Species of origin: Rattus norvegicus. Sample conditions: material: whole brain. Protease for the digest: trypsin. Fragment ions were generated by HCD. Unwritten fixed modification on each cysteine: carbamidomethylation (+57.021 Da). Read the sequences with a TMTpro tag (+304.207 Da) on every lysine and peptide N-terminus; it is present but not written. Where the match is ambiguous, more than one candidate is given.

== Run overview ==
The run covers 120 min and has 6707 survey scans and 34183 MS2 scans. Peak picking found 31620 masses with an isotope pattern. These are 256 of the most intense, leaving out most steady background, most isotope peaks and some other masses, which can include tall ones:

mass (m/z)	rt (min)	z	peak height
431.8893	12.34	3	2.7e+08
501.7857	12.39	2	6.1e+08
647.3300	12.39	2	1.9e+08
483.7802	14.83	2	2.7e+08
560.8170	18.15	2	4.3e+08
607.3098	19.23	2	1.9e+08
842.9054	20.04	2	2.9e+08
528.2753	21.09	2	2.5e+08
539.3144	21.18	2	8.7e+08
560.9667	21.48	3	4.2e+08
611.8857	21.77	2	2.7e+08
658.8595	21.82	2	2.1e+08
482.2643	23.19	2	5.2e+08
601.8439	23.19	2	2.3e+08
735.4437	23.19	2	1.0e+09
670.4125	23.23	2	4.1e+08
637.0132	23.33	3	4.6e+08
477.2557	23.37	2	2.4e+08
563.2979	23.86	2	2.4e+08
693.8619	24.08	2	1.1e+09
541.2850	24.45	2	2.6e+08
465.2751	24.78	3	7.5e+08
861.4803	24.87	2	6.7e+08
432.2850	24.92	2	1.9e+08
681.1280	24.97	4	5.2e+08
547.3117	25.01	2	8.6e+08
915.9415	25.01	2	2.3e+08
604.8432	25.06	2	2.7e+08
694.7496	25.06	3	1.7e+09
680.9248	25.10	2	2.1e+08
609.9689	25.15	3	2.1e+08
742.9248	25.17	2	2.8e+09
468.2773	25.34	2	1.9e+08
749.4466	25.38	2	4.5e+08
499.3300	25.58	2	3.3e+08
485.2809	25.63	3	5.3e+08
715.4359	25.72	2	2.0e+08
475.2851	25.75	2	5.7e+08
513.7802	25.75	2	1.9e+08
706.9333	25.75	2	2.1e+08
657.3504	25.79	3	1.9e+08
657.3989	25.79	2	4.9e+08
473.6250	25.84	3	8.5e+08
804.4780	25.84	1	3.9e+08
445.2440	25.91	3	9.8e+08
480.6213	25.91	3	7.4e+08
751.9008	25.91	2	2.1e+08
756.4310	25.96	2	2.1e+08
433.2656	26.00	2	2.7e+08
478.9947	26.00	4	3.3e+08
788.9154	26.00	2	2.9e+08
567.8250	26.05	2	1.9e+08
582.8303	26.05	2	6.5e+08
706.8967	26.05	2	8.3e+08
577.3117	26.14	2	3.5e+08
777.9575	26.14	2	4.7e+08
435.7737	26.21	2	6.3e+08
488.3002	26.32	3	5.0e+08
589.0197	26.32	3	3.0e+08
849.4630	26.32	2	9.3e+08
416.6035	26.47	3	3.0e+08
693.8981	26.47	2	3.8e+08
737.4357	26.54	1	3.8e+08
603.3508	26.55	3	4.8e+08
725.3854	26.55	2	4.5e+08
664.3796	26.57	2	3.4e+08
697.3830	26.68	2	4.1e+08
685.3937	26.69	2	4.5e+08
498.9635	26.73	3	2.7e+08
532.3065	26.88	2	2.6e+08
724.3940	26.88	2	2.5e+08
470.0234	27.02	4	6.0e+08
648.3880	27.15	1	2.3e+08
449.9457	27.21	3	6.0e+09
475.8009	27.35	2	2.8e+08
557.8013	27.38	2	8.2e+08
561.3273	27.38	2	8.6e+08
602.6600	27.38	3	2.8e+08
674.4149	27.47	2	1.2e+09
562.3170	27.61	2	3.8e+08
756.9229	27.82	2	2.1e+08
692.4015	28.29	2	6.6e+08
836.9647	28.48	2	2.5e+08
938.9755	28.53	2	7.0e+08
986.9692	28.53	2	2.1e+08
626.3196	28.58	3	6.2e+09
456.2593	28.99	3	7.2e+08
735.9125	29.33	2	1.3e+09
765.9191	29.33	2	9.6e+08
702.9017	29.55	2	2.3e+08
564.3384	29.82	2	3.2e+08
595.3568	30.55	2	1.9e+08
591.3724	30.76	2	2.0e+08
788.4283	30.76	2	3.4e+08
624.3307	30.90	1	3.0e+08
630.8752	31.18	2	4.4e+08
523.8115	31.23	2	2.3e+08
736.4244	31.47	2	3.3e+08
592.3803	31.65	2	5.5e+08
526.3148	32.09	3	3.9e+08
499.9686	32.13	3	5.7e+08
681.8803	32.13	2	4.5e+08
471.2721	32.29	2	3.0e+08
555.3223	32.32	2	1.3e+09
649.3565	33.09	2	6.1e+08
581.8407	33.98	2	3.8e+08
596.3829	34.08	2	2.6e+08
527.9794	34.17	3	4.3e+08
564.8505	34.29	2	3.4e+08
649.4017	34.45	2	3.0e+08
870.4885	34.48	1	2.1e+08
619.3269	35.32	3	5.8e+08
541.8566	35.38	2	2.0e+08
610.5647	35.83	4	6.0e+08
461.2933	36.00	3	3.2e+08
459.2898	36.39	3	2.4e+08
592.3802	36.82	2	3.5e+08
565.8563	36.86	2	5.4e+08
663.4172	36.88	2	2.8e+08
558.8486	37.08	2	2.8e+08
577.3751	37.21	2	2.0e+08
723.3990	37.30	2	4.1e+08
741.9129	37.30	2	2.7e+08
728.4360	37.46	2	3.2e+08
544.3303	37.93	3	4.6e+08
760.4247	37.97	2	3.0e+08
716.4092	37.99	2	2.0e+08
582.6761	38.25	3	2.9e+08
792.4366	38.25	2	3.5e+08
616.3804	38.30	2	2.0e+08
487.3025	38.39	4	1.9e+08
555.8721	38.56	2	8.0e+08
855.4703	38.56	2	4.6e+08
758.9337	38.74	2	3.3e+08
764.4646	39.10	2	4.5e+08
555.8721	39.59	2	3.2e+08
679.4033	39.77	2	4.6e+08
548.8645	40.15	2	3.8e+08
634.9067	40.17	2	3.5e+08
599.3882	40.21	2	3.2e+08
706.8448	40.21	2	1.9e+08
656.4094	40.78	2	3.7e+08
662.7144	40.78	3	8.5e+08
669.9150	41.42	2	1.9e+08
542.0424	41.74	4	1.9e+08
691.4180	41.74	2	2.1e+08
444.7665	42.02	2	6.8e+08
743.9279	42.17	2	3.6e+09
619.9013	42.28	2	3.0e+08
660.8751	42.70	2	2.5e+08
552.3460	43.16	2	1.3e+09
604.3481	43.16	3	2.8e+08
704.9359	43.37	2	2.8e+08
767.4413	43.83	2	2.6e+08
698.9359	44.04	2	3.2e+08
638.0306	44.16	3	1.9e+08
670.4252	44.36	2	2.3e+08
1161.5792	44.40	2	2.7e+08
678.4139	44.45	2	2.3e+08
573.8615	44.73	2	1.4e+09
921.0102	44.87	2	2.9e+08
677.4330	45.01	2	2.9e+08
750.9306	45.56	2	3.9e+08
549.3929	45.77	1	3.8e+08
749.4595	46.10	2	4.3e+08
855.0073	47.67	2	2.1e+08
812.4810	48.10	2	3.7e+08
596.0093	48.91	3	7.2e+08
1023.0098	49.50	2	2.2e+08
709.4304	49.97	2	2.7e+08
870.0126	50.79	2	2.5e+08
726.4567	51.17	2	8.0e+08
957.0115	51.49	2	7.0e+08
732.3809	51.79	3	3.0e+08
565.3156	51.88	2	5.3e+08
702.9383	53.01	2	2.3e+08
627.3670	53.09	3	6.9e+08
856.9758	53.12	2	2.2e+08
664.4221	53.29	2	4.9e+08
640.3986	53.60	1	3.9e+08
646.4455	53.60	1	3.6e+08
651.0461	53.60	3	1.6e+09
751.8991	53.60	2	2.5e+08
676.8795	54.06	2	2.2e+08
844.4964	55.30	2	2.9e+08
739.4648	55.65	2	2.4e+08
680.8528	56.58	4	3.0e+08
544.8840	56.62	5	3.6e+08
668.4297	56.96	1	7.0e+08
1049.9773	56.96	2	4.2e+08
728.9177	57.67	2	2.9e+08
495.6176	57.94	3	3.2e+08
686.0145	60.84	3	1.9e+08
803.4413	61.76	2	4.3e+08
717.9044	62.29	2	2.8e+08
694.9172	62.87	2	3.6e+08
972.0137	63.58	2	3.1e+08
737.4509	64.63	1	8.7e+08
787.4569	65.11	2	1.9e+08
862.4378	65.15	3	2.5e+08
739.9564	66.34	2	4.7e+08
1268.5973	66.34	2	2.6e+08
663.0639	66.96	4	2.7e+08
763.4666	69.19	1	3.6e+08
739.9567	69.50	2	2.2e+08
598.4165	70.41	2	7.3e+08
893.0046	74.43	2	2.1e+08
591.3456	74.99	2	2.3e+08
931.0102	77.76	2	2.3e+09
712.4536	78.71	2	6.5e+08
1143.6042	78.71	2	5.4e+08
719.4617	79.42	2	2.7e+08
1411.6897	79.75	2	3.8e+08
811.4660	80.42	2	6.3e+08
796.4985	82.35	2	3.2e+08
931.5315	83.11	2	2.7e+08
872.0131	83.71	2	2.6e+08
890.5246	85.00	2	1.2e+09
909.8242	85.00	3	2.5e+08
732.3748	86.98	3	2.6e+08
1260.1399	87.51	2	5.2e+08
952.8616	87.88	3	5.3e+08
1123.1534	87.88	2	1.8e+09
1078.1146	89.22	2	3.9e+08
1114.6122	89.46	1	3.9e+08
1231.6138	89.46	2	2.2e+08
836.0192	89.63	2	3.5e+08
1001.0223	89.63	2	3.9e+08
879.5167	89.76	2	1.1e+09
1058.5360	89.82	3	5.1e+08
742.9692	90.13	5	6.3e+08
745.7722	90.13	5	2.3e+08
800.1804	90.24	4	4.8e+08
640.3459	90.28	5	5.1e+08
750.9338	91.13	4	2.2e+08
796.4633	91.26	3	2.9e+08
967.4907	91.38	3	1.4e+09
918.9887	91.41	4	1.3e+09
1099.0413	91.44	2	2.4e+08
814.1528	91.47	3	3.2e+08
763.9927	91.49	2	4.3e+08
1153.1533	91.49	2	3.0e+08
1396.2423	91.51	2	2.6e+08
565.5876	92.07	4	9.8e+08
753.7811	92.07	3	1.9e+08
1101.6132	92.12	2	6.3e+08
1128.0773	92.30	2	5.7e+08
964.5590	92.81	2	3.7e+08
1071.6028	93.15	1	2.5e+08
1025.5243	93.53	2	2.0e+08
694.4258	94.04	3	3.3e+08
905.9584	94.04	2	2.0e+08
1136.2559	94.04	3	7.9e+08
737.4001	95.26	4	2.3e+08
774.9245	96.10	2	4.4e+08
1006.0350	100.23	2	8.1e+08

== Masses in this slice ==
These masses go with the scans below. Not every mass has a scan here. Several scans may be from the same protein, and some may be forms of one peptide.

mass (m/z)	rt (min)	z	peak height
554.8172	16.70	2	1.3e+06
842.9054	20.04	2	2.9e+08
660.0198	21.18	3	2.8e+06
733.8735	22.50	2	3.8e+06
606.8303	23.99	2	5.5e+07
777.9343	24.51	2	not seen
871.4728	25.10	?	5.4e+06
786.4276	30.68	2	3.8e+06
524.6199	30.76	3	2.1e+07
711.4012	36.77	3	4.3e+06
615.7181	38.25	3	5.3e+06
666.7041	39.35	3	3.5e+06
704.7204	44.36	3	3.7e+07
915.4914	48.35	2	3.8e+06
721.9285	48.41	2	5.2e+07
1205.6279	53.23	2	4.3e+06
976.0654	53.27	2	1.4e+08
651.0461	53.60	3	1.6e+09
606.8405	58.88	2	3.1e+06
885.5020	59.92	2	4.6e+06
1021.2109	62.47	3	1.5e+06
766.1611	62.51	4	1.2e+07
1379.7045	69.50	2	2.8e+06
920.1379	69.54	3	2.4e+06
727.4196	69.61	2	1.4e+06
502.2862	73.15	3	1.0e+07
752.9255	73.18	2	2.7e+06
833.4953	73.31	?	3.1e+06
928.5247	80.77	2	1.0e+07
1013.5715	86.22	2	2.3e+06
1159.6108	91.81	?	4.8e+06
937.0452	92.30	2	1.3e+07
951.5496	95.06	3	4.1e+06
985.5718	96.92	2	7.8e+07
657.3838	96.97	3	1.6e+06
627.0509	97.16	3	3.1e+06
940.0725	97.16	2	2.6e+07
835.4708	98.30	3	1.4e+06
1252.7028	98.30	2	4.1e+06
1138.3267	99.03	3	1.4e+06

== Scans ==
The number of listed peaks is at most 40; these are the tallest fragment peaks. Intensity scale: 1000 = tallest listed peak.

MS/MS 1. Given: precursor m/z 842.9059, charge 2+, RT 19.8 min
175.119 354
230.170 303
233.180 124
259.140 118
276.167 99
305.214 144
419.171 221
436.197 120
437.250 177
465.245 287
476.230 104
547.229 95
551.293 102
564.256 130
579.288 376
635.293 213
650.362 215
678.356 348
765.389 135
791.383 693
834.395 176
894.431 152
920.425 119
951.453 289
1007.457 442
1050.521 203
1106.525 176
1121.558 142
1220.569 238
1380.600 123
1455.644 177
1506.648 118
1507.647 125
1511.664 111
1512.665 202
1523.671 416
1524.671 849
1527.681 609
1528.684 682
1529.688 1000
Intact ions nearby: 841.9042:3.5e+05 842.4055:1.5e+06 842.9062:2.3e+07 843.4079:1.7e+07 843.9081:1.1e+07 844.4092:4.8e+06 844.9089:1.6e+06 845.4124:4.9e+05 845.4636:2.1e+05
What each peak is:
- 175.119: y1
- 259.140: y2-NH3
- 276.167: y2
- 305.214: intact tag
- 419.171: y3-NH3
- 436.197: y3
- 437.250: a1
- 465.245: b1
- 547.229: y4-NH3
- 551.293: a2
- 564.256: y4
- 579.288: b2
- 635.293: y5
- 650.362: a3
- 678.356: b3
- 765.389: b4
- 791.383: y7
- 834.395: precursor-NH3++
- 894.431: b5
- 920.425: y8
- 951.453: b6
- 1007.457: y9
- 1050.521: b7
- 1106.525: y10
- 1121.558: b8
- 1220.569: y11
Suggested sequence: CNVSEGVAQCTR (99%)
Source protein: Triosephosphate isomerase (Tpi1, P48500)

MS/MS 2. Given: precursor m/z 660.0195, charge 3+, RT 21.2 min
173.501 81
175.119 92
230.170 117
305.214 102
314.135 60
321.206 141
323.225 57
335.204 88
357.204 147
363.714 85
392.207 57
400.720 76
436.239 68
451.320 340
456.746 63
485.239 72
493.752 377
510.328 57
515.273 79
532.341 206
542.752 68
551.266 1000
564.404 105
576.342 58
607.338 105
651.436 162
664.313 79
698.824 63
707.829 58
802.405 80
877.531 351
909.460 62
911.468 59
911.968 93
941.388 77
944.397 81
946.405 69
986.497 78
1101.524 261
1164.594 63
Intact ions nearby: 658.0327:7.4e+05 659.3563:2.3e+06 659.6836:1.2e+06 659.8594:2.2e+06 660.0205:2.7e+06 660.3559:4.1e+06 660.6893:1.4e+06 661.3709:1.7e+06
What each peak is:
- 305.214: intact tag
- 314.135: int PES
- 392.207: b4-NH3++
- 400.720: b4++
- 436.239: b5++
- 451.320: y1
- 485.239: b6-NH3++
- 493.752: b6++
- 542.752: b7-NH3++
- 551.266: b7++
- 564.404: y2
- 576.342: b2
- 651.436: y3
- 664.313: b9++
- 698.824: b10-H2O++
- 707.829: b10++
- 877.531: y5
- 986.497: b6
- 1101.524: b7
Suggested sequence: RDSHADDPESIK (98%)
Source protein: Eukaryotic translation initiation factor 4 gamma, 3 (Eif4g3, A0A8I6APR0)

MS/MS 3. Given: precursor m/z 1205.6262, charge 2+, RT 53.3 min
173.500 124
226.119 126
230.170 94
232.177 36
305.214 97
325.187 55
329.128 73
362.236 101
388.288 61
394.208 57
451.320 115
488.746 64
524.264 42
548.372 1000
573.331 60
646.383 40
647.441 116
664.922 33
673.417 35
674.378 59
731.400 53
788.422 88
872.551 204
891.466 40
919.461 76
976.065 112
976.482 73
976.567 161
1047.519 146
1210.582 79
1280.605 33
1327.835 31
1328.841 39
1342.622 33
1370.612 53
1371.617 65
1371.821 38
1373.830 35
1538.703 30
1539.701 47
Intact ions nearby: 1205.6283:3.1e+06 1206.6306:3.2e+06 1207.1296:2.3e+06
What each peak is:
- 226.119: int PQ
- 305.214: intact tag
- 325.187: int PQV
- 329.128: int CPA
- 362.236: b1
- 394.208: int PAPQ
- 451.320: y1
- 548.372: y2
- 573.331: b3
- 646.383: a4
- 647.441: y3
- 674.378: b4
- 731.400: b5
- 788.422: b6
- 872.551: y5
- 891.466: a7
- 919.461: b7
- 976.482: b8
- 1047.519: b9
- 1210.582: b10
- 1342.622: a11
- 1370.612: b11
- 1371.617: b11 isotope
- 1538.703: b13
- 1539.701: b13 isotope
Suggested sequence: GPNTGGMGAYCPAPQVPK (99%)
Source protein: Trifunctional purine biosynthetic protein adenosine-3 (Gart, A6JLG8)

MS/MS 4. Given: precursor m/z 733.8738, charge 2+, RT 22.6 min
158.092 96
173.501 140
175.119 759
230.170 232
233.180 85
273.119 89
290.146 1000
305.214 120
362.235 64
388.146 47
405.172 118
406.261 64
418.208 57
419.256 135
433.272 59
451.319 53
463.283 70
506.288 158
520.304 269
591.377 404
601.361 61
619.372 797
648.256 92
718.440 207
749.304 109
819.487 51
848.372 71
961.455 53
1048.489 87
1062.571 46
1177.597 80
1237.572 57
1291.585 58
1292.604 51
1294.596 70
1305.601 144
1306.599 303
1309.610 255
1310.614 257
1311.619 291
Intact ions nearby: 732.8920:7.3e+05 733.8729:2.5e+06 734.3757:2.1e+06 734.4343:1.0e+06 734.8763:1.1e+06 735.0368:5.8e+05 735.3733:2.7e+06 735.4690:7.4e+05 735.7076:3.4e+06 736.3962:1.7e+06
What each peak is:
- 158.092: y1-NH3
- 175.119: y1
- 273.119: y2-NH3
- 290.146: y2
- 305.214: intact tag
- 388.146: y3-NH3
- 405.172: y3
- 419.256: b1
- 506.288: b2
- 591.377: a3
- 601.361: b3-H2O
- 619.372: b3
- 648.256: y6
- 718.440: b4
- 749.304: y7
- 819.487: b5
- 848.372: y8
- 961.455: y9
- 1048.489: y10
- 1062.571: b8
- 1177.597: b9
Suggested sequence: NSLVTGGEDDR (99%)
Source protein: Cohesin subunit SA (Stag1, A0A8I6ADB5)

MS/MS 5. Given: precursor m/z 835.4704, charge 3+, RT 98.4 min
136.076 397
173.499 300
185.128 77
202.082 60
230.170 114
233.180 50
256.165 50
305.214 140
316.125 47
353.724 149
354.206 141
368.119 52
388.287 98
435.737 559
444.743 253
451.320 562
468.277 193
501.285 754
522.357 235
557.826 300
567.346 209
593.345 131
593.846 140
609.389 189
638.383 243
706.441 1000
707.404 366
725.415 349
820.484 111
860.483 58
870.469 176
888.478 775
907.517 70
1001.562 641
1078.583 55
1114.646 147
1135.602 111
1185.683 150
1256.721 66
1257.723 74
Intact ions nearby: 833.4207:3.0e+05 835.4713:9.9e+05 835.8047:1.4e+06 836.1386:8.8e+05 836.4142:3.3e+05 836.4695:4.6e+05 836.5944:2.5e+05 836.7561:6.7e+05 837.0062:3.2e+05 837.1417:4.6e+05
What each peak is:
- 136.076: Y immonium
- 185.128: int LA
- 202.082: int NS
- 256.165: int LAA
- 305.214: intact tag
- 316.125: int NSN
- 353.724: y4++
- 451.320: y1
- 468.277: b1
- 522.357: y2
- 567.346: b2
- 609.389: y3
- 638.383: b3
- 706.441: y4
- 707.404: b4-H2O
- 725.415: b4
- 820.484: y5
- 860.483: a5
- 870.469: b5-H2O
- 888.478: b5
- 907.517: y6
- 1001.562: b6
- 1078.583: y8
- 1114.646: b7
- 1135.602: y9
- 1185.683: b8
- 1256.721: b9
- 1257.723: b9 isotope
Suggested sequence: YVASYLLAALGGNSNPSAK (99%)
Source protein: Large ribosomal subunit protein P2 (Rplp2, P02401)

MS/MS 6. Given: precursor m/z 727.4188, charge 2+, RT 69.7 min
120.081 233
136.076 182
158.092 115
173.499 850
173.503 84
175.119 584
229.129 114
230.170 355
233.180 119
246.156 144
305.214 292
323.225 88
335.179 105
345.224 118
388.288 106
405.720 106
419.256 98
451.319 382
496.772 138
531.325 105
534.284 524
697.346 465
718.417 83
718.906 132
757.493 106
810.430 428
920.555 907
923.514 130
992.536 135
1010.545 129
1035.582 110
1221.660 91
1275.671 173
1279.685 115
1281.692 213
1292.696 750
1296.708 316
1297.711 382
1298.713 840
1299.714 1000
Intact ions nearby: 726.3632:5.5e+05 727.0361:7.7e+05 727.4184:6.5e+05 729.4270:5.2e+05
What each peak is:
- 136.076: Y immonium
- 158.092: y1-NH3
- 175.119: y1
- 229.129: y2-NH3
- 246.156: y2
- 305.214: intact tag
- 345.224: y3
- 419.256: b1
- 531.325: y5
- 534.284: b2
- 697.346: b3
- 718.417: precursor-H2O++
- 718.906: precursor-NH3++
- 757.493: y7
- 810.430: b4
- 920.555: y8
- 923.514: b5
- 992.536: b6-H2O
- 1010.545: b6
- 1035.582: y9
Suggested sequence: NDYIISVVAR (99%)
Source protein: Leukemia inhibitory factor receptor (Lifr, O70535)

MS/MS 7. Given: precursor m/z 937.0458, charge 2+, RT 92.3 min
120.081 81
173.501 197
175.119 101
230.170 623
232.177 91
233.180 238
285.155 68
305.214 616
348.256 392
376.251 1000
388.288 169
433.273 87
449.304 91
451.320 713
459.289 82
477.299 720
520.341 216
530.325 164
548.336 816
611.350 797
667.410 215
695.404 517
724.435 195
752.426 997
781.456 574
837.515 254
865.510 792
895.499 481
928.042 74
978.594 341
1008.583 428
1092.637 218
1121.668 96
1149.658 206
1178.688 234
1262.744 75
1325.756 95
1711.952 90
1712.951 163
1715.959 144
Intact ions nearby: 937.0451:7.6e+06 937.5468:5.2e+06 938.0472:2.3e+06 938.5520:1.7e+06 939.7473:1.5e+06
What each peak is:
- 120.081: F immonium
- 285.155: int LNG
- 305.214: intact tag
- 348.256: a1
- 376.251: b1
- 449.304: a2
- 451.320: y1
- 459.289: b2-H2O
- 477.299: b2
- 520.341: a3
- 530.325: b3-H2O
- 548.336: b3
- 611.350: y2
- 667.410: a4
- 695.404: b4
- 724.435: y3
- 752.426: b5
- 781.456: y4
- 837.515: a6
- 865.510: b6
- 895.499: y5
- 928.042: precursor-H2O++
- 978.594: b7
- 1008.583: y6
- 1092.637: b8
- 1121.668: y7
- 1149.658: b9
- 1178.688: y8
- 1262.744: b10
- 1325.756: y9
Suggested sequence: ATAFGILNGLCK (99%)
Source protein: Synaptic vesicle glycoprotein 2B (Sv2b, Q63564)

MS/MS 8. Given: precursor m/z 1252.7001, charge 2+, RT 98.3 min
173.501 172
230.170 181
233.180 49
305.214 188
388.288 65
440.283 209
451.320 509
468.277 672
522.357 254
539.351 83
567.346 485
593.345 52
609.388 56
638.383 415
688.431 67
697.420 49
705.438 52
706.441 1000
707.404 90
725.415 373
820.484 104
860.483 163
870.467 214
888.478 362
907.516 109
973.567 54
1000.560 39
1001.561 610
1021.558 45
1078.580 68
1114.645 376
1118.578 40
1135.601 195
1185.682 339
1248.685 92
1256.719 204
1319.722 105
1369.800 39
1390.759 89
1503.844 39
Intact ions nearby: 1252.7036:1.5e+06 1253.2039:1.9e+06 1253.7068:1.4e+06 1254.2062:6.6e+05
Same neutral mass as scan 5, at another charge and at about the same time. The peaks in common include that scan's y1, y2, y3, y4, y5, y6, y8 and y9.
What each peak is:
- 305.214: intact tag
- 440.283: a1
- 451.320: y1
- 468.277: b1
- 522.357: y2
- 539.351: a2
- 567.346: b2
- 609.388: y3
- 638.383: b3
- 688.431: y4-H2O
- 697.420: a4
- 706.441: y4
- 707.404: b4-H2O
- 725.415: b4
- 820.484: y5
- 860.483: a5
- 870.467: b5-H2O
- 888.478: b5
- 907.516: y6
- 973.567: a6
- 1001.561: b6
- 1021.558: y7
- 1078.580: y8
- 1114.645: b7
- 1118.578: y9-NH3
- 1135.601: y9
- 1185.682: b8
- 1248.685: y10
- 1256.719: b9
- 1319.722: y11
- 1369.800: b10
- 1390.759: y12
- 1503.844: y13
Suggested sequence: YVASYLLAALGGNSNPSAK (99%)
Source protein: Large ribosomal subunit protein P2 (Rplp2, P02401)

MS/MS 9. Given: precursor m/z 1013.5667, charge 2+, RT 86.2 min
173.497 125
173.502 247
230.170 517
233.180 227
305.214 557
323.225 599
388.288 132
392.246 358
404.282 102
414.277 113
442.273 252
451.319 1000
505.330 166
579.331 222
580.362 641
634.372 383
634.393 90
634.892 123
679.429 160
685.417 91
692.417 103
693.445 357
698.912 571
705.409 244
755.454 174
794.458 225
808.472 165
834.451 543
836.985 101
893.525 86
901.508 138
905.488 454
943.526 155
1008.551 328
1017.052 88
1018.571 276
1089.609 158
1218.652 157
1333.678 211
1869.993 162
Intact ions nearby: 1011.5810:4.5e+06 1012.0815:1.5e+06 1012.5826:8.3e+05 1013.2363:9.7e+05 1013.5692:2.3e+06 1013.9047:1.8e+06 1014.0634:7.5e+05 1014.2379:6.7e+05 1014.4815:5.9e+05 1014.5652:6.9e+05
What each peak is:
- 305.214: intact tag
- 392.246: b1
- 451.319: y1
- 505.330: b2
- 580.362: y2
- 634.372: b3
- 693.445: y3
- 705.409: b4
- 808.472: y4
- 834.451: b5
- 905.488: b6
- 1008.551: y6
- 1018.571: b7
- 1089.609: b8
- 1218.652: b9
- 1333.678: b10
Suggested sequence: SLEAEALAEDIEK (99%)
Source protein: SLIT-ROBO Rho GTPase activating protein 3 (Srgap3, A0A8I6GHT9)

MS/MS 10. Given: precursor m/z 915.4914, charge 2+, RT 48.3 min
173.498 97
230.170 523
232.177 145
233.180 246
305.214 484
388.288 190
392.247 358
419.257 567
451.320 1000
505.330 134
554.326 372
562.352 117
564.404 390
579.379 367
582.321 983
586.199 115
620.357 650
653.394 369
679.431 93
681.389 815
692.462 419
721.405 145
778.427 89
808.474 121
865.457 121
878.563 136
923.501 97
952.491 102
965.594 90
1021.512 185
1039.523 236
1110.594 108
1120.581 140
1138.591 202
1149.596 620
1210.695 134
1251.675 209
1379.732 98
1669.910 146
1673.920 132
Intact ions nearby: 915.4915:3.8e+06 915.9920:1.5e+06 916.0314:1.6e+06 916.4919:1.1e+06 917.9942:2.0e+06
What each peak is:
- 305.214: intact tag
- 419.257: b1
- 451.320: y1
- 554.326: a2
- 564.404: y2
- 582.321: b2
- 586.199: int PEDED
- 653.394: a3
- 679.431: y3
- 681.389: b3
- 808.474: y4
- 923.501: y5
- 1149.596: y7
Suggested sequence: NYVPEDEDLK (99%)
Source protein: Coiled-coil domain containing 12 (Ccdc12, A0ABK0LVA5)
Probable second peptide in the scan: SLDTGSSSVLQK/2 at m/z 915.53, with b2 505.330, y2 579.379, b3 620.357, y3 692.462, b4 721.405, b5 778.427, b6 865.457, y5 878.563, b7 952.491, y6 965.594, b8 1039.523, b9 1138.591, y9 1210.695, b10 1251.675, b11 1379.732

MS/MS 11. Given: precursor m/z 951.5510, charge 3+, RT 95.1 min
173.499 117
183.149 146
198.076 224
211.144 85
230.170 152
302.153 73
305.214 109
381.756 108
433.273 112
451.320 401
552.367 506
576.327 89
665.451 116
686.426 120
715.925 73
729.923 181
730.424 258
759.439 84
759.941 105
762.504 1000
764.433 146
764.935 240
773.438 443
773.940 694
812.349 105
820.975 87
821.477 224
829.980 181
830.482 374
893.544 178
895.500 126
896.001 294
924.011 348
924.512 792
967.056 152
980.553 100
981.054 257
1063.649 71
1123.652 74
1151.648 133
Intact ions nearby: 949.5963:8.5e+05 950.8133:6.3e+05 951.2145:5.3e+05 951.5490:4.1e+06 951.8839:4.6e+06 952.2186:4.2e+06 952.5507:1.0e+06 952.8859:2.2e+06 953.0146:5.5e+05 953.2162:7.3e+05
What each peak is:
- 183.149: int PL-CO
- 211.144: int PL
- 302.153: int IMG
- 305.214: intact tag
- 381.756: y4++
- 433.273: b2
- 451.320: y1
- 552.367: y2
- 576.327: b9++
- 665.451: y3
- 686.426: b4
- 729.923: b12++
- 730.424: b12++ isotope
- 762.504: y4
- 764.433: b13-H2O++
- 764.935: b13-H2O++ isotope
- 773.438: b13++
- 773.940: b13++ isotope
- 820.975: b14-H2O++
- 829.980: b14++
- 893.544: y5
- 895.500: b15++
- 924.011: b16++
- 980.553: b17++
- 1063.649: y7
- 1123.652: a9
- 1151.648: b9
Suggested sequence: GAPRPPPSSPPLSIMGLMPLTK (99%)
Source protein: Gamma-aminobutyric acid type B receptor subunit 2 (Gabbr2, O88871)

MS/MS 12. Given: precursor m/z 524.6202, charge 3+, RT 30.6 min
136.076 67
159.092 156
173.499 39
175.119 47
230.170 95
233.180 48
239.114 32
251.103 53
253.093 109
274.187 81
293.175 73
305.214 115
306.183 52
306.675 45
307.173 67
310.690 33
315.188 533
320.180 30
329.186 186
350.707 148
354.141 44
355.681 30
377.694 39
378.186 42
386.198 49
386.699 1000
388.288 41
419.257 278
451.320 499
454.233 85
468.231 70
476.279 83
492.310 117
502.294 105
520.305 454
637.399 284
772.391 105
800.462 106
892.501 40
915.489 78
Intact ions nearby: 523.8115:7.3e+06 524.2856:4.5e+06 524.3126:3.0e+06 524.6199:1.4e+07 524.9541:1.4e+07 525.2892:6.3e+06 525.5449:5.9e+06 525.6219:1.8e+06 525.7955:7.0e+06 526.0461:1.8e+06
What each peak is:
- 136.076: Y immonium
- 159.092: W immonium
- 239.114: int TH
- 253.093: int HD
- 305.214: intact tag
- 310.690: y2-NH3++
- 320.180: b3-H2O++
- 329.186: b3++
- 354.141: int THD
- 377.694: b4-H2O++
- 378.186: b4-NH3++
- 386.699: b4++
- 419.257: b1
- 451.320: y1
- 468.231: b5++
- 492.310: a2
- 502.294: b2-H2O
- 520.305: b2
- 637.399: y2
- 772.391: b4
- 800.462: y3
- 915.489: y4
Suggested sequence: NTHDYWK (99%)
Source protein: inorganic diphosphatase (Ppa1, Q499R7)

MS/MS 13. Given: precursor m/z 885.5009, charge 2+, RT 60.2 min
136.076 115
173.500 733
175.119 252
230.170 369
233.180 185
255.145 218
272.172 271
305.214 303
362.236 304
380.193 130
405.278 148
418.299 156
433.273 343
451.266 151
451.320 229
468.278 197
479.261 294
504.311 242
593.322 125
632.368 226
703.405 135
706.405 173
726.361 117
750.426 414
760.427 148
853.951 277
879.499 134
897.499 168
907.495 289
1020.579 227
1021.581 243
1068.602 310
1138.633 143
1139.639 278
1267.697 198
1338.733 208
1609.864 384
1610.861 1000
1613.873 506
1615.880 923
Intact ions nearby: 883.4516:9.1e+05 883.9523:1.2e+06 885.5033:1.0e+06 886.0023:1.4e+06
What each peak is:
- 175.119: y1
- 255.145: y2-NH3
- 272.172: y2
- 305.214: intact tag
- 362.236: b1
- 380.193: int PGPAG
- 405.278: a2
- 433.273: b2
- 479.261: int PGPAGV
- 504.311: b3
- 632.368: b4
- 703.405: b5
- 750.426: y8
- 760.427: b6
- 879.499: a7
- 907.495: b7
- 1020.579: b8
- 1021.581: b8 isotope
- 1138.633: y12
Suggested sequence: GAAQAGFLPGPAGVPR (99%)
Source protein: Exocyst complex component 8 (Exoc8, O54924)

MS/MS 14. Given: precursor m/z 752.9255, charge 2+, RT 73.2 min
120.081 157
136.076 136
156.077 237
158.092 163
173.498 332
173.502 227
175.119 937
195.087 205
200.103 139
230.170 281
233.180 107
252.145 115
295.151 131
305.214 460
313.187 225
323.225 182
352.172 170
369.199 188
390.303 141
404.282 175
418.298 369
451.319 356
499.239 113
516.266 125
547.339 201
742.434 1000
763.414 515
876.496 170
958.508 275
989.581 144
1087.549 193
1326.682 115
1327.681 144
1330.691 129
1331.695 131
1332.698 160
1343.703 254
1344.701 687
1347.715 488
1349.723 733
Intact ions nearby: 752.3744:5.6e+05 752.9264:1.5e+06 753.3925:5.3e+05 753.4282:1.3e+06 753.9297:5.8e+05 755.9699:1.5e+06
What each peak is:
- 120.081: F immonium
- 158.092: y1-NH3
- 175.119: y1
- 195.087: int GH
- 295.151: y2-NH3
- 305.214: intact tag
- 352.172: y3-NH3
- 369.199: y3
- 390.303: a1
- 418.298: b1
- 499.239: y4-NH3
- 516.266: y4
- 547.339: b2
- 742.434: y6
- 763.414: b4
- 876.496: b5
- 958.508: y8
- 989.581: b6
- 1087.549: y9
Suggested sequence: LETDILFGHR (99%)
Source protein: Chronophin (Pdxp, Q8VD52)

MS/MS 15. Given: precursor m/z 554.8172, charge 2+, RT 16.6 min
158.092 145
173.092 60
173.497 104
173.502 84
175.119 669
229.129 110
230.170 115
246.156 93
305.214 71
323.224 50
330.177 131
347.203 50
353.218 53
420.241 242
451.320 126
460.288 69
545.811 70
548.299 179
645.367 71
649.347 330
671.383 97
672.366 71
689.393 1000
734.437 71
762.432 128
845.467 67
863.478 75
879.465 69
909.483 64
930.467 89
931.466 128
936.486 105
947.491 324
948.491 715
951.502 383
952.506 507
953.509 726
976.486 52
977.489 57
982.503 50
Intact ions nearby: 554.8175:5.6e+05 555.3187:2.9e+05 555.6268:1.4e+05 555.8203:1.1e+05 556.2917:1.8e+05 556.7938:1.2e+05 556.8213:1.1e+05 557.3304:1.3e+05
What each peak is:
- 158.092: y1-NH3
- 173.092: int TA
- 175.119: y1
- 229.129: y2-NH3
- 246.156: y2
- 305.214: intact tag
- 330.177: y3-NH3
- 347.203: y3
- 420.241: b1
- 460.288: y4
- 545.811: precursor-H2O++
- 548.299: b2
- 649.347: b3
- 671.383: y6-H2O
- 672.366: y6-NH3
- 689.393: y6
- 734.437: a4
- 762.432: b4
- 845.467: b5-H2O
- 863.478: b5
Suggested sequence: DQTLTAR (99%)
Source protein: Structural maintenance of chromosomes flexible hinge domain containing 1 (Smchd1, A0A8I6GAU4)

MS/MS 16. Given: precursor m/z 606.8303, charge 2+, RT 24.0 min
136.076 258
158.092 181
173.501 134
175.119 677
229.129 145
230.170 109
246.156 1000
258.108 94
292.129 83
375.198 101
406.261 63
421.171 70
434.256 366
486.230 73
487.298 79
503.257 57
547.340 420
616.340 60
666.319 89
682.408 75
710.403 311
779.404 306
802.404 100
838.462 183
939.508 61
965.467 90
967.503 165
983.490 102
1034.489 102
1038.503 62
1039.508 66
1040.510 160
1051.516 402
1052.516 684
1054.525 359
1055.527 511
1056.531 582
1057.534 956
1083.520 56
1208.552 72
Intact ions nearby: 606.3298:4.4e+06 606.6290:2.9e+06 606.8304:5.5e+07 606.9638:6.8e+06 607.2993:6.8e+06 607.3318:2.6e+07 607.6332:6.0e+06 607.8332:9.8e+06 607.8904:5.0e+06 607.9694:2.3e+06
What each peak is:
- 136.076: Y immonium
- 158.092: y1-NH3
- 175.119: y1
- 229.129: y2-NH3
- 246.156: y2
- 258.108: int QE
- 292.129: int YQ
- 375.198: y3
- 406.261: a1
- 421.171: int YQE
- 434.256: b1
- 486.230: y4-NH3
- 503.257: y4
- 547.340: b2
- 666.319: y5
- 682.408: a3
- 710.403: b3
- 779.404: y6
- 838.462: b4
- 939.508: a5
- 967.503: b5
Suggested sequence: ELYQEAR (99%)
Source protein: Metaxin-1 (Mtx1, A0A0G2JU49)

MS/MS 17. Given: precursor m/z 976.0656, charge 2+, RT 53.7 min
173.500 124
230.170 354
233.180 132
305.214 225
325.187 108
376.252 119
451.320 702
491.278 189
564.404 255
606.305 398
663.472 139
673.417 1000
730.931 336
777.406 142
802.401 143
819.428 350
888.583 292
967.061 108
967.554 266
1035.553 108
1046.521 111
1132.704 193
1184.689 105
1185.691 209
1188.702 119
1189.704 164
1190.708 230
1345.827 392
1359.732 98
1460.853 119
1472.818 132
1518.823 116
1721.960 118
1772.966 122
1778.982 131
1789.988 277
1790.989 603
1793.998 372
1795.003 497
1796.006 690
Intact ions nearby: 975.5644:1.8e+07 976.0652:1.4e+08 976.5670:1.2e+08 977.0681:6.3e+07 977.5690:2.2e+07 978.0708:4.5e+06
What each peak is:
- 305.214: intact tag
- 325.187: int PQV
- 376.252: b1
- 451.320: y1
- 491.278: b2
- 564.404: y2
- 606.305: b3
- 663.472: y3
- 673.417: y9++
- 730.931: y10++
- 802.401: b5-NH3
- 819.428: b5
- 888.583: y5
- 967.061: precursor-H2O++
- 967.554: precursor-NH3++
- 1046.521: b7-NH3
- 1132.704: y7
- 1345.827: y9
- 1460.853: y10
Suggested sequence: ADDGRPFPQVIK (99%)
Source protein: Fructose-bisphosphate aldolase A (Aldoa, P05065)

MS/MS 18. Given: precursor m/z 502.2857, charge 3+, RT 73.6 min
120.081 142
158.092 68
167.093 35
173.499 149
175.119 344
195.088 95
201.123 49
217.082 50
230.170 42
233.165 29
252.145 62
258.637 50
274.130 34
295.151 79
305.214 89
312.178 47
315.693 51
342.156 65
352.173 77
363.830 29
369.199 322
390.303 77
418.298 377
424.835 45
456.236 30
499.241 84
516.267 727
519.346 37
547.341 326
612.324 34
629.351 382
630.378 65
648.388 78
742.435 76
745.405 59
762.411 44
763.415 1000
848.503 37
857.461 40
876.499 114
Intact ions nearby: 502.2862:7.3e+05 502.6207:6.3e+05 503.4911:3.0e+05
The same neutral mass as scan 14, at another charge and at about the same time. The peaks in common include that scan's b1, b2, b4, b5, y1, y3, y4 and y6.
What each peak is:
- 120.081: F immonium
- 158.092: y1-NH3
- 167.093: int GH-CO
- 175.119: y1
- 195.088: int GH
- 217.082: int TD
- 258.637: y4++
- 295.151: y2-NH3
- 305.214: intact tag
- 312.178: y2
- 342.156: int FGH
- 352.173: y3-NH3
- 369.199: y3
- 390.303: a1
- 418.298: b1
- 499.241: y4-NH3
- 516.267: y4
- 519.346: a2
- 547.341: b2
- 612.324: y5-NH3
- 629.351: y5
- 630.378: b3-H2O
- 648.388: b3
- 742.435: y6
- 745.405: b4-H2O
- 763.415: b4
- 848.503: a5
- 857.461: y7
- 876.499: b5
Suggested sequence: LETDILFGHR (99%)
Source protein: Chronophin (Pdxp, Q8VD52)

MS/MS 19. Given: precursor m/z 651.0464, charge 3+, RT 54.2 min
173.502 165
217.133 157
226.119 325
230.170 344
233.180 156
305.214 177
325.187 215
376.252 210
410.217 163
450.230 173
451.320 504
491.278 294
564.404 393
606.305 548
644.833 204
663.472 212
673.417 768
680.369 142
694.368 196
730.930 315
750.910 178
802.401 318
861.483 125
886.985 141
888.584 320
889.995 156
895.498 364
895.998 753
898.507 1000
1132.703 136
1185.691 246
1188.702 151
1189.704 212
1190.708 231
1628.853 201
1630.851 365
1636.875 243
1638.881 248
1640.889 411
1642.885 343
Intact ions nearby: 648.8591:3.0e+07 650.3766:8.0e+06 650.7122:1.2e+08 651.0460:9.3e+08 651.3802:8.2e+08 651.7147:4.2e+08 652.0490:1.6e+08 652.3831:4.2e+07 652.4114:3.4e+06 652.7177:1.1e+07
Same neutral mass as scan 17, in a different charge state and at about the same time. Recurring here: that scan's b3, y1, y2, y3, y5, y7, y9++ and y10++.
What each peak is:
- 226.119: int PQ
- 305.214: intact tag
- 325.187: int PQV
- 376.252: b1
- 410.217: b5++
- 450.230: b6-NH3++
- 451.320: y1
- 491.278: b2
- 564.404: y2
- 606.305: b3
- 644.833: b9++
- 663.472: y3
- 673.417: y9++
- 694.368: b10++
- 730.930: y10++
- 750.910: b11++
- 802.401: b5-NH3
- 888.584: y5
- 1132.703: y7
Suggested sequence: ADDGRPFPQVIK (99%)
Source protein: Fructose-bisphosphate aldolase A (Aldoa, P05065)

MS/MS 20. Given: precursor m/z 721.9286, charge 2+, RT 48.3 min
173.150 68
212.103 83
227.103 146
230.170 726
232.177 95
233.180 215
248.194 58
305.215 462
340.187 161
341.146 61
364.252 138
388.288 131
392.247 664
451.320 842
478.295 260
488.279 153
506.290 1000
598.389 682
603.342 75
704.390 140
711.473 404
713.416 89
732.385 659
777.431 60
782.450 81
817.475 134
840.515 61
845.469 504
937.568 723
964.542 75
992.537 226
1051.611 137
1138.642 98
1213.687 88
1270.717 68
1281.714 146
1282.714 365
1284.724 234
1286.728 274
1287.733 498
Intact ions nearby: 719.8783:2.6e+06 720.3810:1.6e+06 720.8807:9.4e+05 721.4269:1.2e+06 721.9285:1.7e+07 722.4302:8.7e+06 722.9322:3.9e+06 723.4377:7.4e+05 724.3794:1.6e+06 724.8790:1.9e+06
What each peak is:
- 227.103: int PE
- 305.215: intact tag
- 340.187: int PEL
- 451.320: y1
- 478.295: a2
- 488.279: b2-H2O
- 506.290: b2
- 598.389: y2
- 603.342: b3
- 704.390: a4
- 711.473: y3
- 713.416: precursor-NH3++
- 732.385: b4
- 817.475: a5
- 840.515: y4
- 845.469: b5
- 937.568: y5
- 964.542: a6
- 992.537: b6
Suggested sequence: NSPELFK (45%); else NSPEFLK (20%); else SNPEFLK (10%)
These differ by one swap of neighbours.

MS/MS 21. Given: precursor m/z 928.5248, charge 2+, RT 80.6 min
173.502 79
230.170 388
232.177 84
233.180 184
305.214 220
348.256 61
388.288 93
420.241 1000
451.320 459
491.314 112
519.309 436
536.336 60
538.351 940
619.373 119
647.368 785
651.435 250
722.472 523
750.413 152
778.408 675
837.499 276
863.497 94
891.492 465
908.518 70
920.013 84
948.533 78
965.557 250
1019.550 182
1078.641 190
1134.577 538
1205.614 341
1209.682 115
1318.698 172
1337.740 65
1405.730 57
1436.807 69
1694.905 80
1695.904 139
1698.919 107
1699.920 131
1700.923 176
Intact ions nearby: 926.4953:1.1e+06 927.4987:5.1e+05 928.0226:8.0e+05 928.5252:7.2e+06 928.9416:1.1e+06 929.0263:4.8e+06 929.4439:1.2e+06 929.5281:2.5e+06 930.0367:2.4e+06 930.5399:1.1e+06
What each peak is:
- 305.214: intact tag
- 420.241: b1
- 451.320: y1
- 491.314: a2
- 519.309: b2
- 538.351: y2
- 619.373: a3
- 647.368: b3
- 651.435: y3
- 722.472: y4
- 750.413: a4
- 778.408: b4
- 837.499: y5
- 863.497: a5
- 891.492: b5
- 920.013: precursor-NH3++
- 948.533: y6-NH3
- 965.557: y6
- 1019.550: b6
- 1078.641: y7
- 1134.577: b7
- 1205.614: b8
- 1209.682: y8
- 1318.698: b9
- 1337.740: y9
- 1405.730: b10
- 1436.807: y10
Suggested sequence: DVQMLQDAISK (99%)
Source protein: Hsp90 co-chaperone Cdc37 (Cdc37, Q63692)

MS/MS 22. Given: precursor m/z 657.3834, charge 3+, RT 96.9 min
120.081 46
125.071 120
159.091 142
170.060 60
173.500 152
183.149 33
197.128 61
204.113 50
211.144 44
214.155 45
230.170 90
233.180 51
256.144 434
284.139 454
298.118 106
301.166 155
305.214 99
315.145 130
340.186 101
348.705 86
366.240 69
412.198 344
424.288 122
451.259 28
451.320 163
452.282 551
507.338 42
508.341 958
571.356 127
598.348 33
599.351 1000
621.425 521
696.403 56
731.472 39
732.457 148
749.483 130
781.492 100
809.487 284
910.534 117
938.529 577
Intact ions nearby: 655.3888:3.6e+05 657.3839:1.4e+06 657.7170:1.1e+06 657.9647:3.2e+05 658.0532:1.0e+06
What each peak is:
- 120.081: F immonium
- 159.091: W immonium
- 183.149: int PL-CO
- 211.144: int PL
- 256.144: int PW-CO
- 284.139: int PW
- 305.214: intact tag
- 315.145: int WQ
- 340.186: int PLE
- 412.198: int PWQ
- 424.288: a1
- 451.320: y1
- 452.282: b1
- 508.341: y2
- 571.356: a2
- 599.351: b2
- 621.425: y3
- 696.403: b3
- 731.472: y4-H2O
- 732.457: y4-NH3
- 749.483: y4
- 781.492: a4
- 809.487: b4
- 910.534: a5
- 938.529: b5
Suggested sequence: FFPLEPWQIGK (99%)
Source protein: D-dopachrome decarboxylase (Ddt, P80254)

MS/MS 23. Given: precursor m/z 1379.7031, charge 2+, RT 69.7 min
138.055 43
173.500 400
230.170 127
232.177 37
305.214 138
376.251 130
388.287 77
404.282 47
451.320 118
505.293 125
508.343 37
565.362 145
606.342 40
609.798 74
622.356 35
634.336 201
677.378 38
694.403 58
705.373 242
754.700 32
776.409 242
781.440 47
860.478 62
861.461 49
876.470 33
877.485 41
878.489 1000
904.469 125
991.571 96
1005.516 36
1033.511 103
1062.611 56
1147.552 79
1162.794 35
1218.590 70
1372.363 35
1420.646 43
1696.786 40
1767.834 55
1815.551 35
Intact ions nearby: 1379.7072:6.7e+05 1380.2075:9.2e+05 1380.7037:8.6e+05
What each peak is:
- 305.214: intact tag
- 376.251: b1
- 451.320: y1
- 505.293: b2
- 565.362: y2
- 606.342: a3
- 634.336: b3
- 677.378: y3-NH3
- 694.403: y3
- 705.373: b4
- 776.409: b5
- 781.440: y4
- 860.478: y5-H2O
- 861.461: y5-NH3
- 876.470: a6
- 878.489: y5
- 904.469: b6
- 991.571: y6
- 1005.516: a7
- 1033.511: b7
- 1062.611: y7
- 1147.552: b8
- 1218.590: b9
- 1420.646: b11
- 1696.786: b13
- 1767.834: b14
Suggested sequence: AEEAAQENASDYLAIPSENK (99%)
Source protein: Sodium channel regulatory subunit beta-3 (Scn3b, Q9JK00)

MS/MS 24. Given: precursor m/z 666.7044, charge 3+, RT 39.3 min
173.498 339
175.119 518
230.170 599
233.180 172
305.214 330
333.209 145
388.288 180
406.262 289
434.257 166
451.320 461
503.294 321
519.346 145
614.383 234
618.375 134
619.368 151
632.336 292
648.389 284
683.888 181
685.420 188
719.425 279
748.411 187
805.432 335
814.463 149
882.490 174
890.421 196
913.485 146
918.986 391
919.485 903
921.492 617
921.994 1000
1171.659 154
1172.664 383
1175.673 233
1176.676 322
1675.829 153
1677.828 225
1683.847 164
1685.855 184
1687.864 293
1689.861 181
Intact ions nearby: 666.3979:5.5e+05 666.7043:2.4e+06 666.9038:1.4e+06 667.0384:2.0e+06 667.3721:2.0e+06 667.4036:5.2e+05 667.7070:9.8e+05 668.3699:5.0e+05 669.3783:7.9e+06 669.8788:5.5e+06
What each peak is:
- 175.119: y1
- 305.214: intact tag
- 406.262: a1
- 434.257: b1
- 503.294: y4
- 619.368: b5++
- 632.336: y5
- 683.888: b6++
- 748.411: b7++
- 805.432: b8++
- 890.421: y7
Suggested sequence: EKLEEEENLTR (99%)
Source protein: Leucine zipper protein 1 (Luzp1, Q9ESV1)

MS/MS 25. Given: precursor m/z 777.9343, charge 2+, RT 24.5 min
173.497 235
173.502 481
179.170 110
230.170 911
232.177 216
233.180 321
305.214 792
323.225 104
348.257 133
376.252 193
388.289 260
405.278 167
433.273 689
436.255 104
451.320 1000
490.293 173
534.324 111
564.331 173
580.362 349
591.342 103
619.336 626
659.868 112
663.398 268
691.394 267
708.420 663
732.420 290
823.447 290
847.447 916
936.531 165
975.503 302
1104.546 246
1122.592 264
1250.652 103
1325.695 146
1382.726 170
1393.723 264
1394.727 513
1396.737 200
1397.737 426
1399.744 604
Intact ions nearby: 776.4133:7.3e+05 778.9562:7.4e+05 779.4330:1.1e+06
What each peak is:
- 305.214: intact tag
- 405.278: a1
- 433.273: b1
- 451.320: y1
- 490.293: b2
- 580.362: y2
- 591.342: a3
- 619.336: b3
- 691.394: y3-NH3
- 708.420: y3
- 732.420: b4
- 823.447: y4
- 847.447: b5
- 936.531: y5
- 975.503: b6
- 1104.546: b7
- 1122.592: y7
Suggested sequence: QGELDQEK (99%)
Source protein: RAB, member of RAS oncogene family like 2 (Rabl2, A0A0G2QC52)

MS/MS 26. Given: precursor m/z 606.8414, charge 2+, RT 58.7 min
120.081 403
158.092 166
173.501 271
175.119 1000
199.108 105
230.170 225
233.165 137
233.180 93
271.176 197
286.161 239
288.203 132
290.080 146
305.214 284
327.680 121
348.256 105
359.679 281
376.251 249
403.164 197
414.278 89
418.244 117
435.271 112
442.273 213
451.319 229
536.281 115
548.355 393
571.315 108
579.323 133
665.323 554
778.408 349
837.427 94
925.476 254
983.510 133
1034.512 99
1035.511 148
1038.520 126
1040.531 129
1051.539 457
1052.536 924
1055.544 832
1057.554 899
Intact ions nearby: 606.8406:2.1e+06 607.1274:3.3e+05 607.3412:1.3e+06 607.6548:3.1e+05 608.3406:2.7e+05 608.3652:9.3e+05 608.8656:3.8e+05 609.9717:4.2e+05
What each peak is:
- 120.081: F immonium
- 158.092: y1-NH3
- 175.119: y1
- 271.176: y2-NH3
- 288.203: y2
- 305.214: intact tag
- 348.256: a1
- 376.251: b1
- 403.164: int CEL
- 418.244: y3-NH3
- 435.271: y3
- 536.281: b2
- 548.355: y4
- 665.323: b3
- 778.408: b4
- 837.427: y6
- 925.476: b5
Suggested sequence: ACELFLR (99%)
Source protein: Exocyst complex component 8 (Exoc8, O54924)

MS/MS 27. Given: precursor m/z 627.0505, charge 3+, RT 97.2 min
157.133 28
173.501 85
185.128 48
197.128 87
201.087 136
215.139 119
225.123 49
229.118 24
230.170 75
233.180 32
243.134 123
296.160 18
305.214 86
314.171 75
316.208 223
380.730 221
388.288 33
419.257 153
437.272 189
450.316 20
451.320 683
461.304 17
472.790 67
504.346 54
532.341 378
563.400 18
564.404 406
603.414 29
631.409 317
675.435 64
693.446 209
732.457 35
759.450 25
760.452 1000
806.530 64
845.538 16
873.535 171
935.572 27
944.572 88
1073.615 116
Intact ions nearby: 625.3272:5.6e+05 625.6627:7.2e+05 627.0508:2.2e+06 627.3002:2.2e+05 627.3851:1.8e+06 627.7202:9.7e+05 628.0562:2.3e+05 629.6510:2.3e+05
What each peak is:
- 157.133: int LA-CO
- 185.128: int LA
- 201.087: int AE
- 215.139: int EL-CO
- 225.123: int EL-H2O
- 229.118: int VE
- 243.134: int EL
- 296.160: int ELA-H2O
- 305.214: intact tag
- 314.171: int ELA
- 419.257: b1
- 451.320: y1
- 504.346: a2
- 532.341: b2
- 564.404: y2
- 603.414: a3
- 631.409: b3
- 675.435: y3-H2O
- 693.446: y3
- 732.457: a4
- 760.452: b4
- 806.530: y4
- 845.538: a5
- 873.535: b5
- 935.572: y5
- 944.572: b6
- 1073.615: b7
Suggested sequence: NLVELAELELK (99%)
Source protein: Sorting nexin (Snx6, F7FPM8)

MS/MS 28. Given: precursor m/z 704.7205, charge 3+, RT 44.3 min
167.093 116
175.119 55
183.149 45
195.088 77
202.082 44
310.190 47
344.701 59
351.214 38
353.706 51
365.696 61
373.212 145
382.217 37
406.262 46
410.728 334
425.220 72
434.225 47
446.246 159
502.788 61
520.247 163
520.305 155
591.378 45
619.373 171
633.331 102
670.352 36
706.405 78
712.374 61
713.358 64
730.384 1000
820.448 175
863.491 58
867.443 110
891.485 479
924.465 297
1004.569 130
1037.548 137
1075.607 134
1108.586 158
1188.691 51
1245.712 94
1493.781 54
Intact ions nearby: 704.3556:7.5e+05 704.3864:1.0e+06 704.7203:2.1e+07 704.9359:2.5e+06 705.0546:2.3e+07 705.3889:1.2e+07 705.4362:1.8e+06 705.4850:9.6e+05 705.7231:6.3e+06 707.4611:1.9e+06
What each peak is:
- 167.093: int GH-CO
- 175.119: y1
- 195.088: int GH
- 202.082: int SGG
- 365.696: y8++
- 406.262: b1
- 425.220: y9-H2O++
- 434.225: y9++
- 520.247: y6
- 520.305: b2
- 591.378: a3
- 619.373: b3
- 633.331: y7
- 706.405: b4
- 712.374: y8-H2O
- 713.358: y8-NH3
- 730.384: y8
- 820.448: b6
- 863.491: a7
- 867.443: y9
- 891.485: b7
- 924.465: y10
- 1004.569: b8
- 1037.548: y11
- 1075.607: b9
- 1108.586: y12
- 1188.691: b10
- 1245.712: b11
- 1493.781: y17
Suggested sequence: TNVSGGAIALGHPLGGSGSR (99%)
Source protein: 3-ketoacyl-CoA thiolase, mitochondrial (Acaa2, P13437)

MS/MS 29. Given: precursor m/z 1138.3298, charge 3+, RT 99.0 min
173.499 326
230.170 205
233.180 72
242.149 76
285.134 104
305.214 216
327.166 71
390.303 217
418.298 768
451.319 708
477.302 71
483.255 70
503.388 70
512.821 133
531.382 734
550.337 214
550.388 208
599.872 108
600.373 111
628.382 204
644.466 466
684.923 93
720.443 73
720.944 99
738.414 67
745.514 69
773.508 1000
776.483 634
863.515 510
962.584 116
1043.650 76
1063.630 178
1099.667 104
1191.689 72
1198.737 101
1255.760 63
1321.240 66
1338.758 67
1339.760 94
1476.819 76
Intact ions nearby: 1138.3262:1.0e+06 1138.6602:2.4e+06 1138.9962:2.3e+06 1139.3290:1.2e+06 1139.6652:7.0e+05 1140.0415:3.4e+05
What each peak is:
- 242.149: int GLA
- 285.134: int HF
- 305.214: intact tag
- 327.166: int PTAG
- 390.303: a1
- 418.298: b1
- 451.319: y1
- 483.255: int PTAGVG
- 503.388: a2
- 531.382: b2
- 550.388: y2
- 644.466: b3
- 738.414: y10++
- 745.514: a4
- 773.508: b4
- 776.483: y4
- 863.515: y5
- 962.584: y6
- 1063.630: y7
- 1099.667: b8
- 1191.689: y8
- 1198.737: b9
- 1255.760: b10
- 1338.758: y9
- 1339.760: y9 isotope
Suggested sequence: LLIEPTAGVGLAAVLSQHFQTVSPEVK (99%)
Source protein: Serine racemase (Srr, Q76EQ0)

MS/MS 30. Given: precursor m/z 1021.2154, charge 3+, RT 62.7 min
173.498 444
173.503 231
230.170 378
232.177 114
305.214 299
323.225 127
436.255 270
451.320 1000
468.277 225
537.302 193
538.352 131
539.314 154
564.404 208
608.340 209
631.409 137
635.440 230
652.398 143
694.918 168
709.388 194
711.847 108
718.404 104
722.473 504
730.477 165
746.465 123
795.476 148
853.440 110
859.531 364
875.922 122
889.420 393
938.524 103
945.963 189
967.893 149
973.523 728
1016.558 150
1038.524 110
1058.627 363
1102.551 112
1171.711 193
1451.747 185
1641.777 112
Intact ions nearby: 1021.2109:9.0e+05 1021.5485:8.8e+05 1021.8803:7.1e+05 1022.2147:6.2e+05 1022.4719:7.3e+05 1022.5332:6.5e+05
What each peak is:
- 305.214: intact tag
- 436.255: b1
- 451.320: y1
- 537.302: b2
- 564.404: y2
- 608.340: b3
- 635.440: y3
- 709.388: b4
- 722.473: y4
- 853.440: b6
- 859.531: y5
- 889.420: b15++
- 945.963: b16++
- 1058.627: y7
- 1171.711: y8
Suggested sequence: MTATGSGENSTVAEHLIAQHSAIK (99%)
Source protein: COP9 signalosome complex subunit 6 (Cops6, A0ABK0LM17)

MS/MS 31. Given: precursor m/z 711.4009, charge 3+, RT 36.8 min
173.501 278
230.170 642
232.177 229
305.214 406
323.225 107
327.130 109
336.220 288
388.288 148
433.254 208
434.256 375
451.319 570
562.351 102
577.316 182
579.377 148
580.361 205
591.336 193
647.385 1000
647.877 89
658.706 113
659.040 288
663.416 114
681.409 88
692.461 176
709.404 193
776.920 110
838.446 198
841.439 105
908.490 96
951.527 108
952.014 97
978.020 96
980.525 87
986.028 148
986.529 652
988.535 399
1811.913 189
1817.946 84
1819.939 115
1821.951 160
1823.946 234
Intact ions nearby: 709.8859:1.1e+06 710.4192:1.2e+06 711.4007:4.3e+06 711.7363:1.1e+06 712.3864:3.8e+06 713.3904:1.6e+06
What each peak is:
- 305.214: intact tag
- 434.256: b1
- 451.319: y1
- 562.351: y2-H2O
- 580.361: y2
- 591.336: b5++
- 647.877: b6++
- 709.404: y3
- 776.920: b8++
- 838.446: y4
- 841.439: b9++
- 951.527: y5
Suggested sequence: EGKEELEEEK (99%)
Source protein: Rhomboid-related protein 2 (Rhbdl2, A0ABK0LN46)

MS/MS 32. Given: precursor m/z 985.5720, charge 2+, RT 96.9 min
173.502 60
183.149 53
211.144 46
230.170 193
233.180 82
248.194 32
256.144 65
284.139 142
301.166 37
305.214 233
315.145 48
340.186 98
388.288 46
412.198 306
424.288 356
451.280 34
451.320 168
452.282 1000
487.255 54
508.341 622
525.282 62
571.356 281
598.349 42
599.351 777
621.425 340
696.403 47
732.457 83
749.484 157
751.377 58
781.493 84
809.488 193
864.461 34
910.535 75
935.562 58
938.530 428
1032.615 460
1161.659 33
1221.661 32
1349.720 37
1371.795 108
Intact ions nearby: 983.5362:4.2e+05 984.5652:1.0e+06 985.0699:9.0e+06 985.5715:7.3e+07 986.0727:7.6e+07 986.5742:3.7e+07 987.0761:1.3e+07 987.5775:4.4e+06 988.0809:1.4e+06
The same neutral mass as scan 22, at another charge and at about the same time. Recurring here: scan 22's b2, b3, b4, b5, y1, y2, y3 and y4.
What each peak is:
- 183.149: int PL-CO
- 211.144: int PL
- 256.144: int PW-CO
- 284.139: int PW
- 305.214: intact tag
- 315.145: int WQ
- 340.186: int PLE
- 412.198: int PWQ
- 424.288: a1
- 451.320: y1
- 452.282: b1
- 487.255: int FPLE
- 508.341: y2
- 525.282: int PWQI
- 571.356: a2
- 599.351: b2
- 621.425: y3
- 696.403: b3
- 732.457: y4-NH3
- 749.484: y4
- 751.377: int PLEPWQ
- 781.493: a4
- 809.488: b4
- 910.535: a5
- 935.562: y5
- 938.530: b5
- 1032.615: y6
- 1161.659: y7
- 1221.661: b7
- 1349.720: b8
- 1371.795: y9
Suggested sequence: FFPLEPWQIGK (99%)
Source protein: D-dopachrome decarboxylase (Ddt, P80254)

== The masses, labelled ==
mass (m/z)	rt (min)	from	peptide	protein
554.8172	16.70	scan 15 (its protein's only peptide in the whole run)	DQTLTAR	Smchd1 (rests on one peptide)
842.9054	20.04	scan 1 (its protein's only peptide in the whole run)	CNVSEGVAQCTR	Tpi1 (rests on one peptide)
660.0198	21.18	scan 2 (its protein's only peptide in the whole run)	RDSHADDPESIK	Eif4g3 (rests on one peptide)
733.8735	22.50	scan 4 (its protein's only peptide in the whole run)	NSLVTGGEDDR	Stag1 (rests on one peptide)
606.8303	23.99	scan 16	ELYQEAR	Mtx1
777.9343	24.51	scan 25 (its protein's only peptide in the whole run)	QGELDQEK	Rabl2 (rests on one peptide)
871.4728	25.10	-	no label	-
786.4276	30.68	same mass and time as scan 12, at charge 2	NTHDYWK	Ppa1
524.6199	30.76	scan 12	NTHDYWK	Ppa1
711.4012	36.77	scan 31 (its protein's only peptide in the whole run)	EGKEELEEEK	Rhbdl2 (rests on one peptide)
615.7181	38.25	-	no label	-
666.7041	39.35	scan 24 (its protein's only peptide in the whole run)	EKLEEEENLTR	Luzp1 (rests on one peptide)
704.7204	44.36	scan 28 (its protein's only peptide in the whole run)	TNVSGGAIALGHPLGGSGSR	Acaa2 (rests on one peptide)
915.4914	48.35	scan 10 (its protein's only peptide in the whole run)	NYVPEDEDLK	Ccdc12 (rests on one peptide)
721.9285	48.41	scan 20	NSPELFK (only a guess)	-
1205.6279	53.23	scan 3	GPNTGGMGAYCPAPQVPK	Gart
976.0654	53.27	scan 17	ADDGRPFPQVIK	Aldoa
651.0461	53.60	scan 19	ADDGRPFPQVIK	Aldoa
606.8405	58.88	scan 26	ACELFLR	Exoc8
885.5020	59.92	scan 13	GAAQAGFLPGPAGVPR	Exoc8
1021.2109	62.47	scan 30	MTATGSGENSTVAEHLIAQHSAIK	Cops6
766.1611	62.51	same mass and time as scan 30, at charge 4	MTATGSGENSTVAEHLIAQHSAIK	Cops6
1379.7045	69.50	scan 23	AEEAAQENASDYLAIPSENK	Scn3b
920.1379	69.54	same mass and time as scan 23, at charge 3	AEEAAQENASDYLAIPSENK	Scn3b
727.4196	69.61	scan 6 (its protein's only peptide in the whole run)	NDYIISVVAR	Lifr (rests on one peptide)
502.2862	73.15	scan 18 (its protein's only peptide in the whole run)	LETDILFGHR	Pdxp (rests on one peptide)
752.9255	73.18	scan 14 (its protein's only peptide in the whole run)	LETDILFGHR	Pdxp (rests on one peptide)
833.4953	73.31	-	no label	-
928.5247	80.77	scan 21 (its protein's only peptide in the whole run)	DVQMLQDAISK	Cdc37 (rests on one peptide)
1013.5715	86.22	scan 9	SLEAEALAEDIEK	Srgap3
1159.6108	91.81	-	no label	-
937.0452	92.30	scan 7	ATAFGILNGLCK	Sv2b
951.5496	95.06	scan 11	GAPRPPPSSPPLSIMGLMPLTK	Gabbr2
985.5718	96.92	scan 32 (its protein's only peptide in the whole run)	FFPLEPWQIGK	Ddt (rests on one peptide)
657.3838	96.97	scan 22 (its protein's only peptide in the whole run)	FFPLEPWQIGK	Ddt (rests on one peptide)
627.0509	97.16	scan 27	NLVELAELELK	Snx6
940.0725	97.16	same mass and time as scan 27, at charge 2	NLVELAELELK	Snx6
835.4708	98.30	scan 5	YVASYLLAALGGNSNPSAK	Rplp2
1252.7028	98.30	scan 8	YVASYLLAALGGNSNPSAK	Rplp2
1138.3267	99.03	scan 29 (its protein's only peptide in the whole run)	LLIEPTAGVGLAAVLSQHFQTVSPEVK	Srr (rests on one peptide)

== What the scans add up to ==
- Scans 13 and 26: 2 peptides of Exocyst complex component 8 (Exoc8, O54924). These scans cover residues 124-139 and 418-424 of its 716 residues.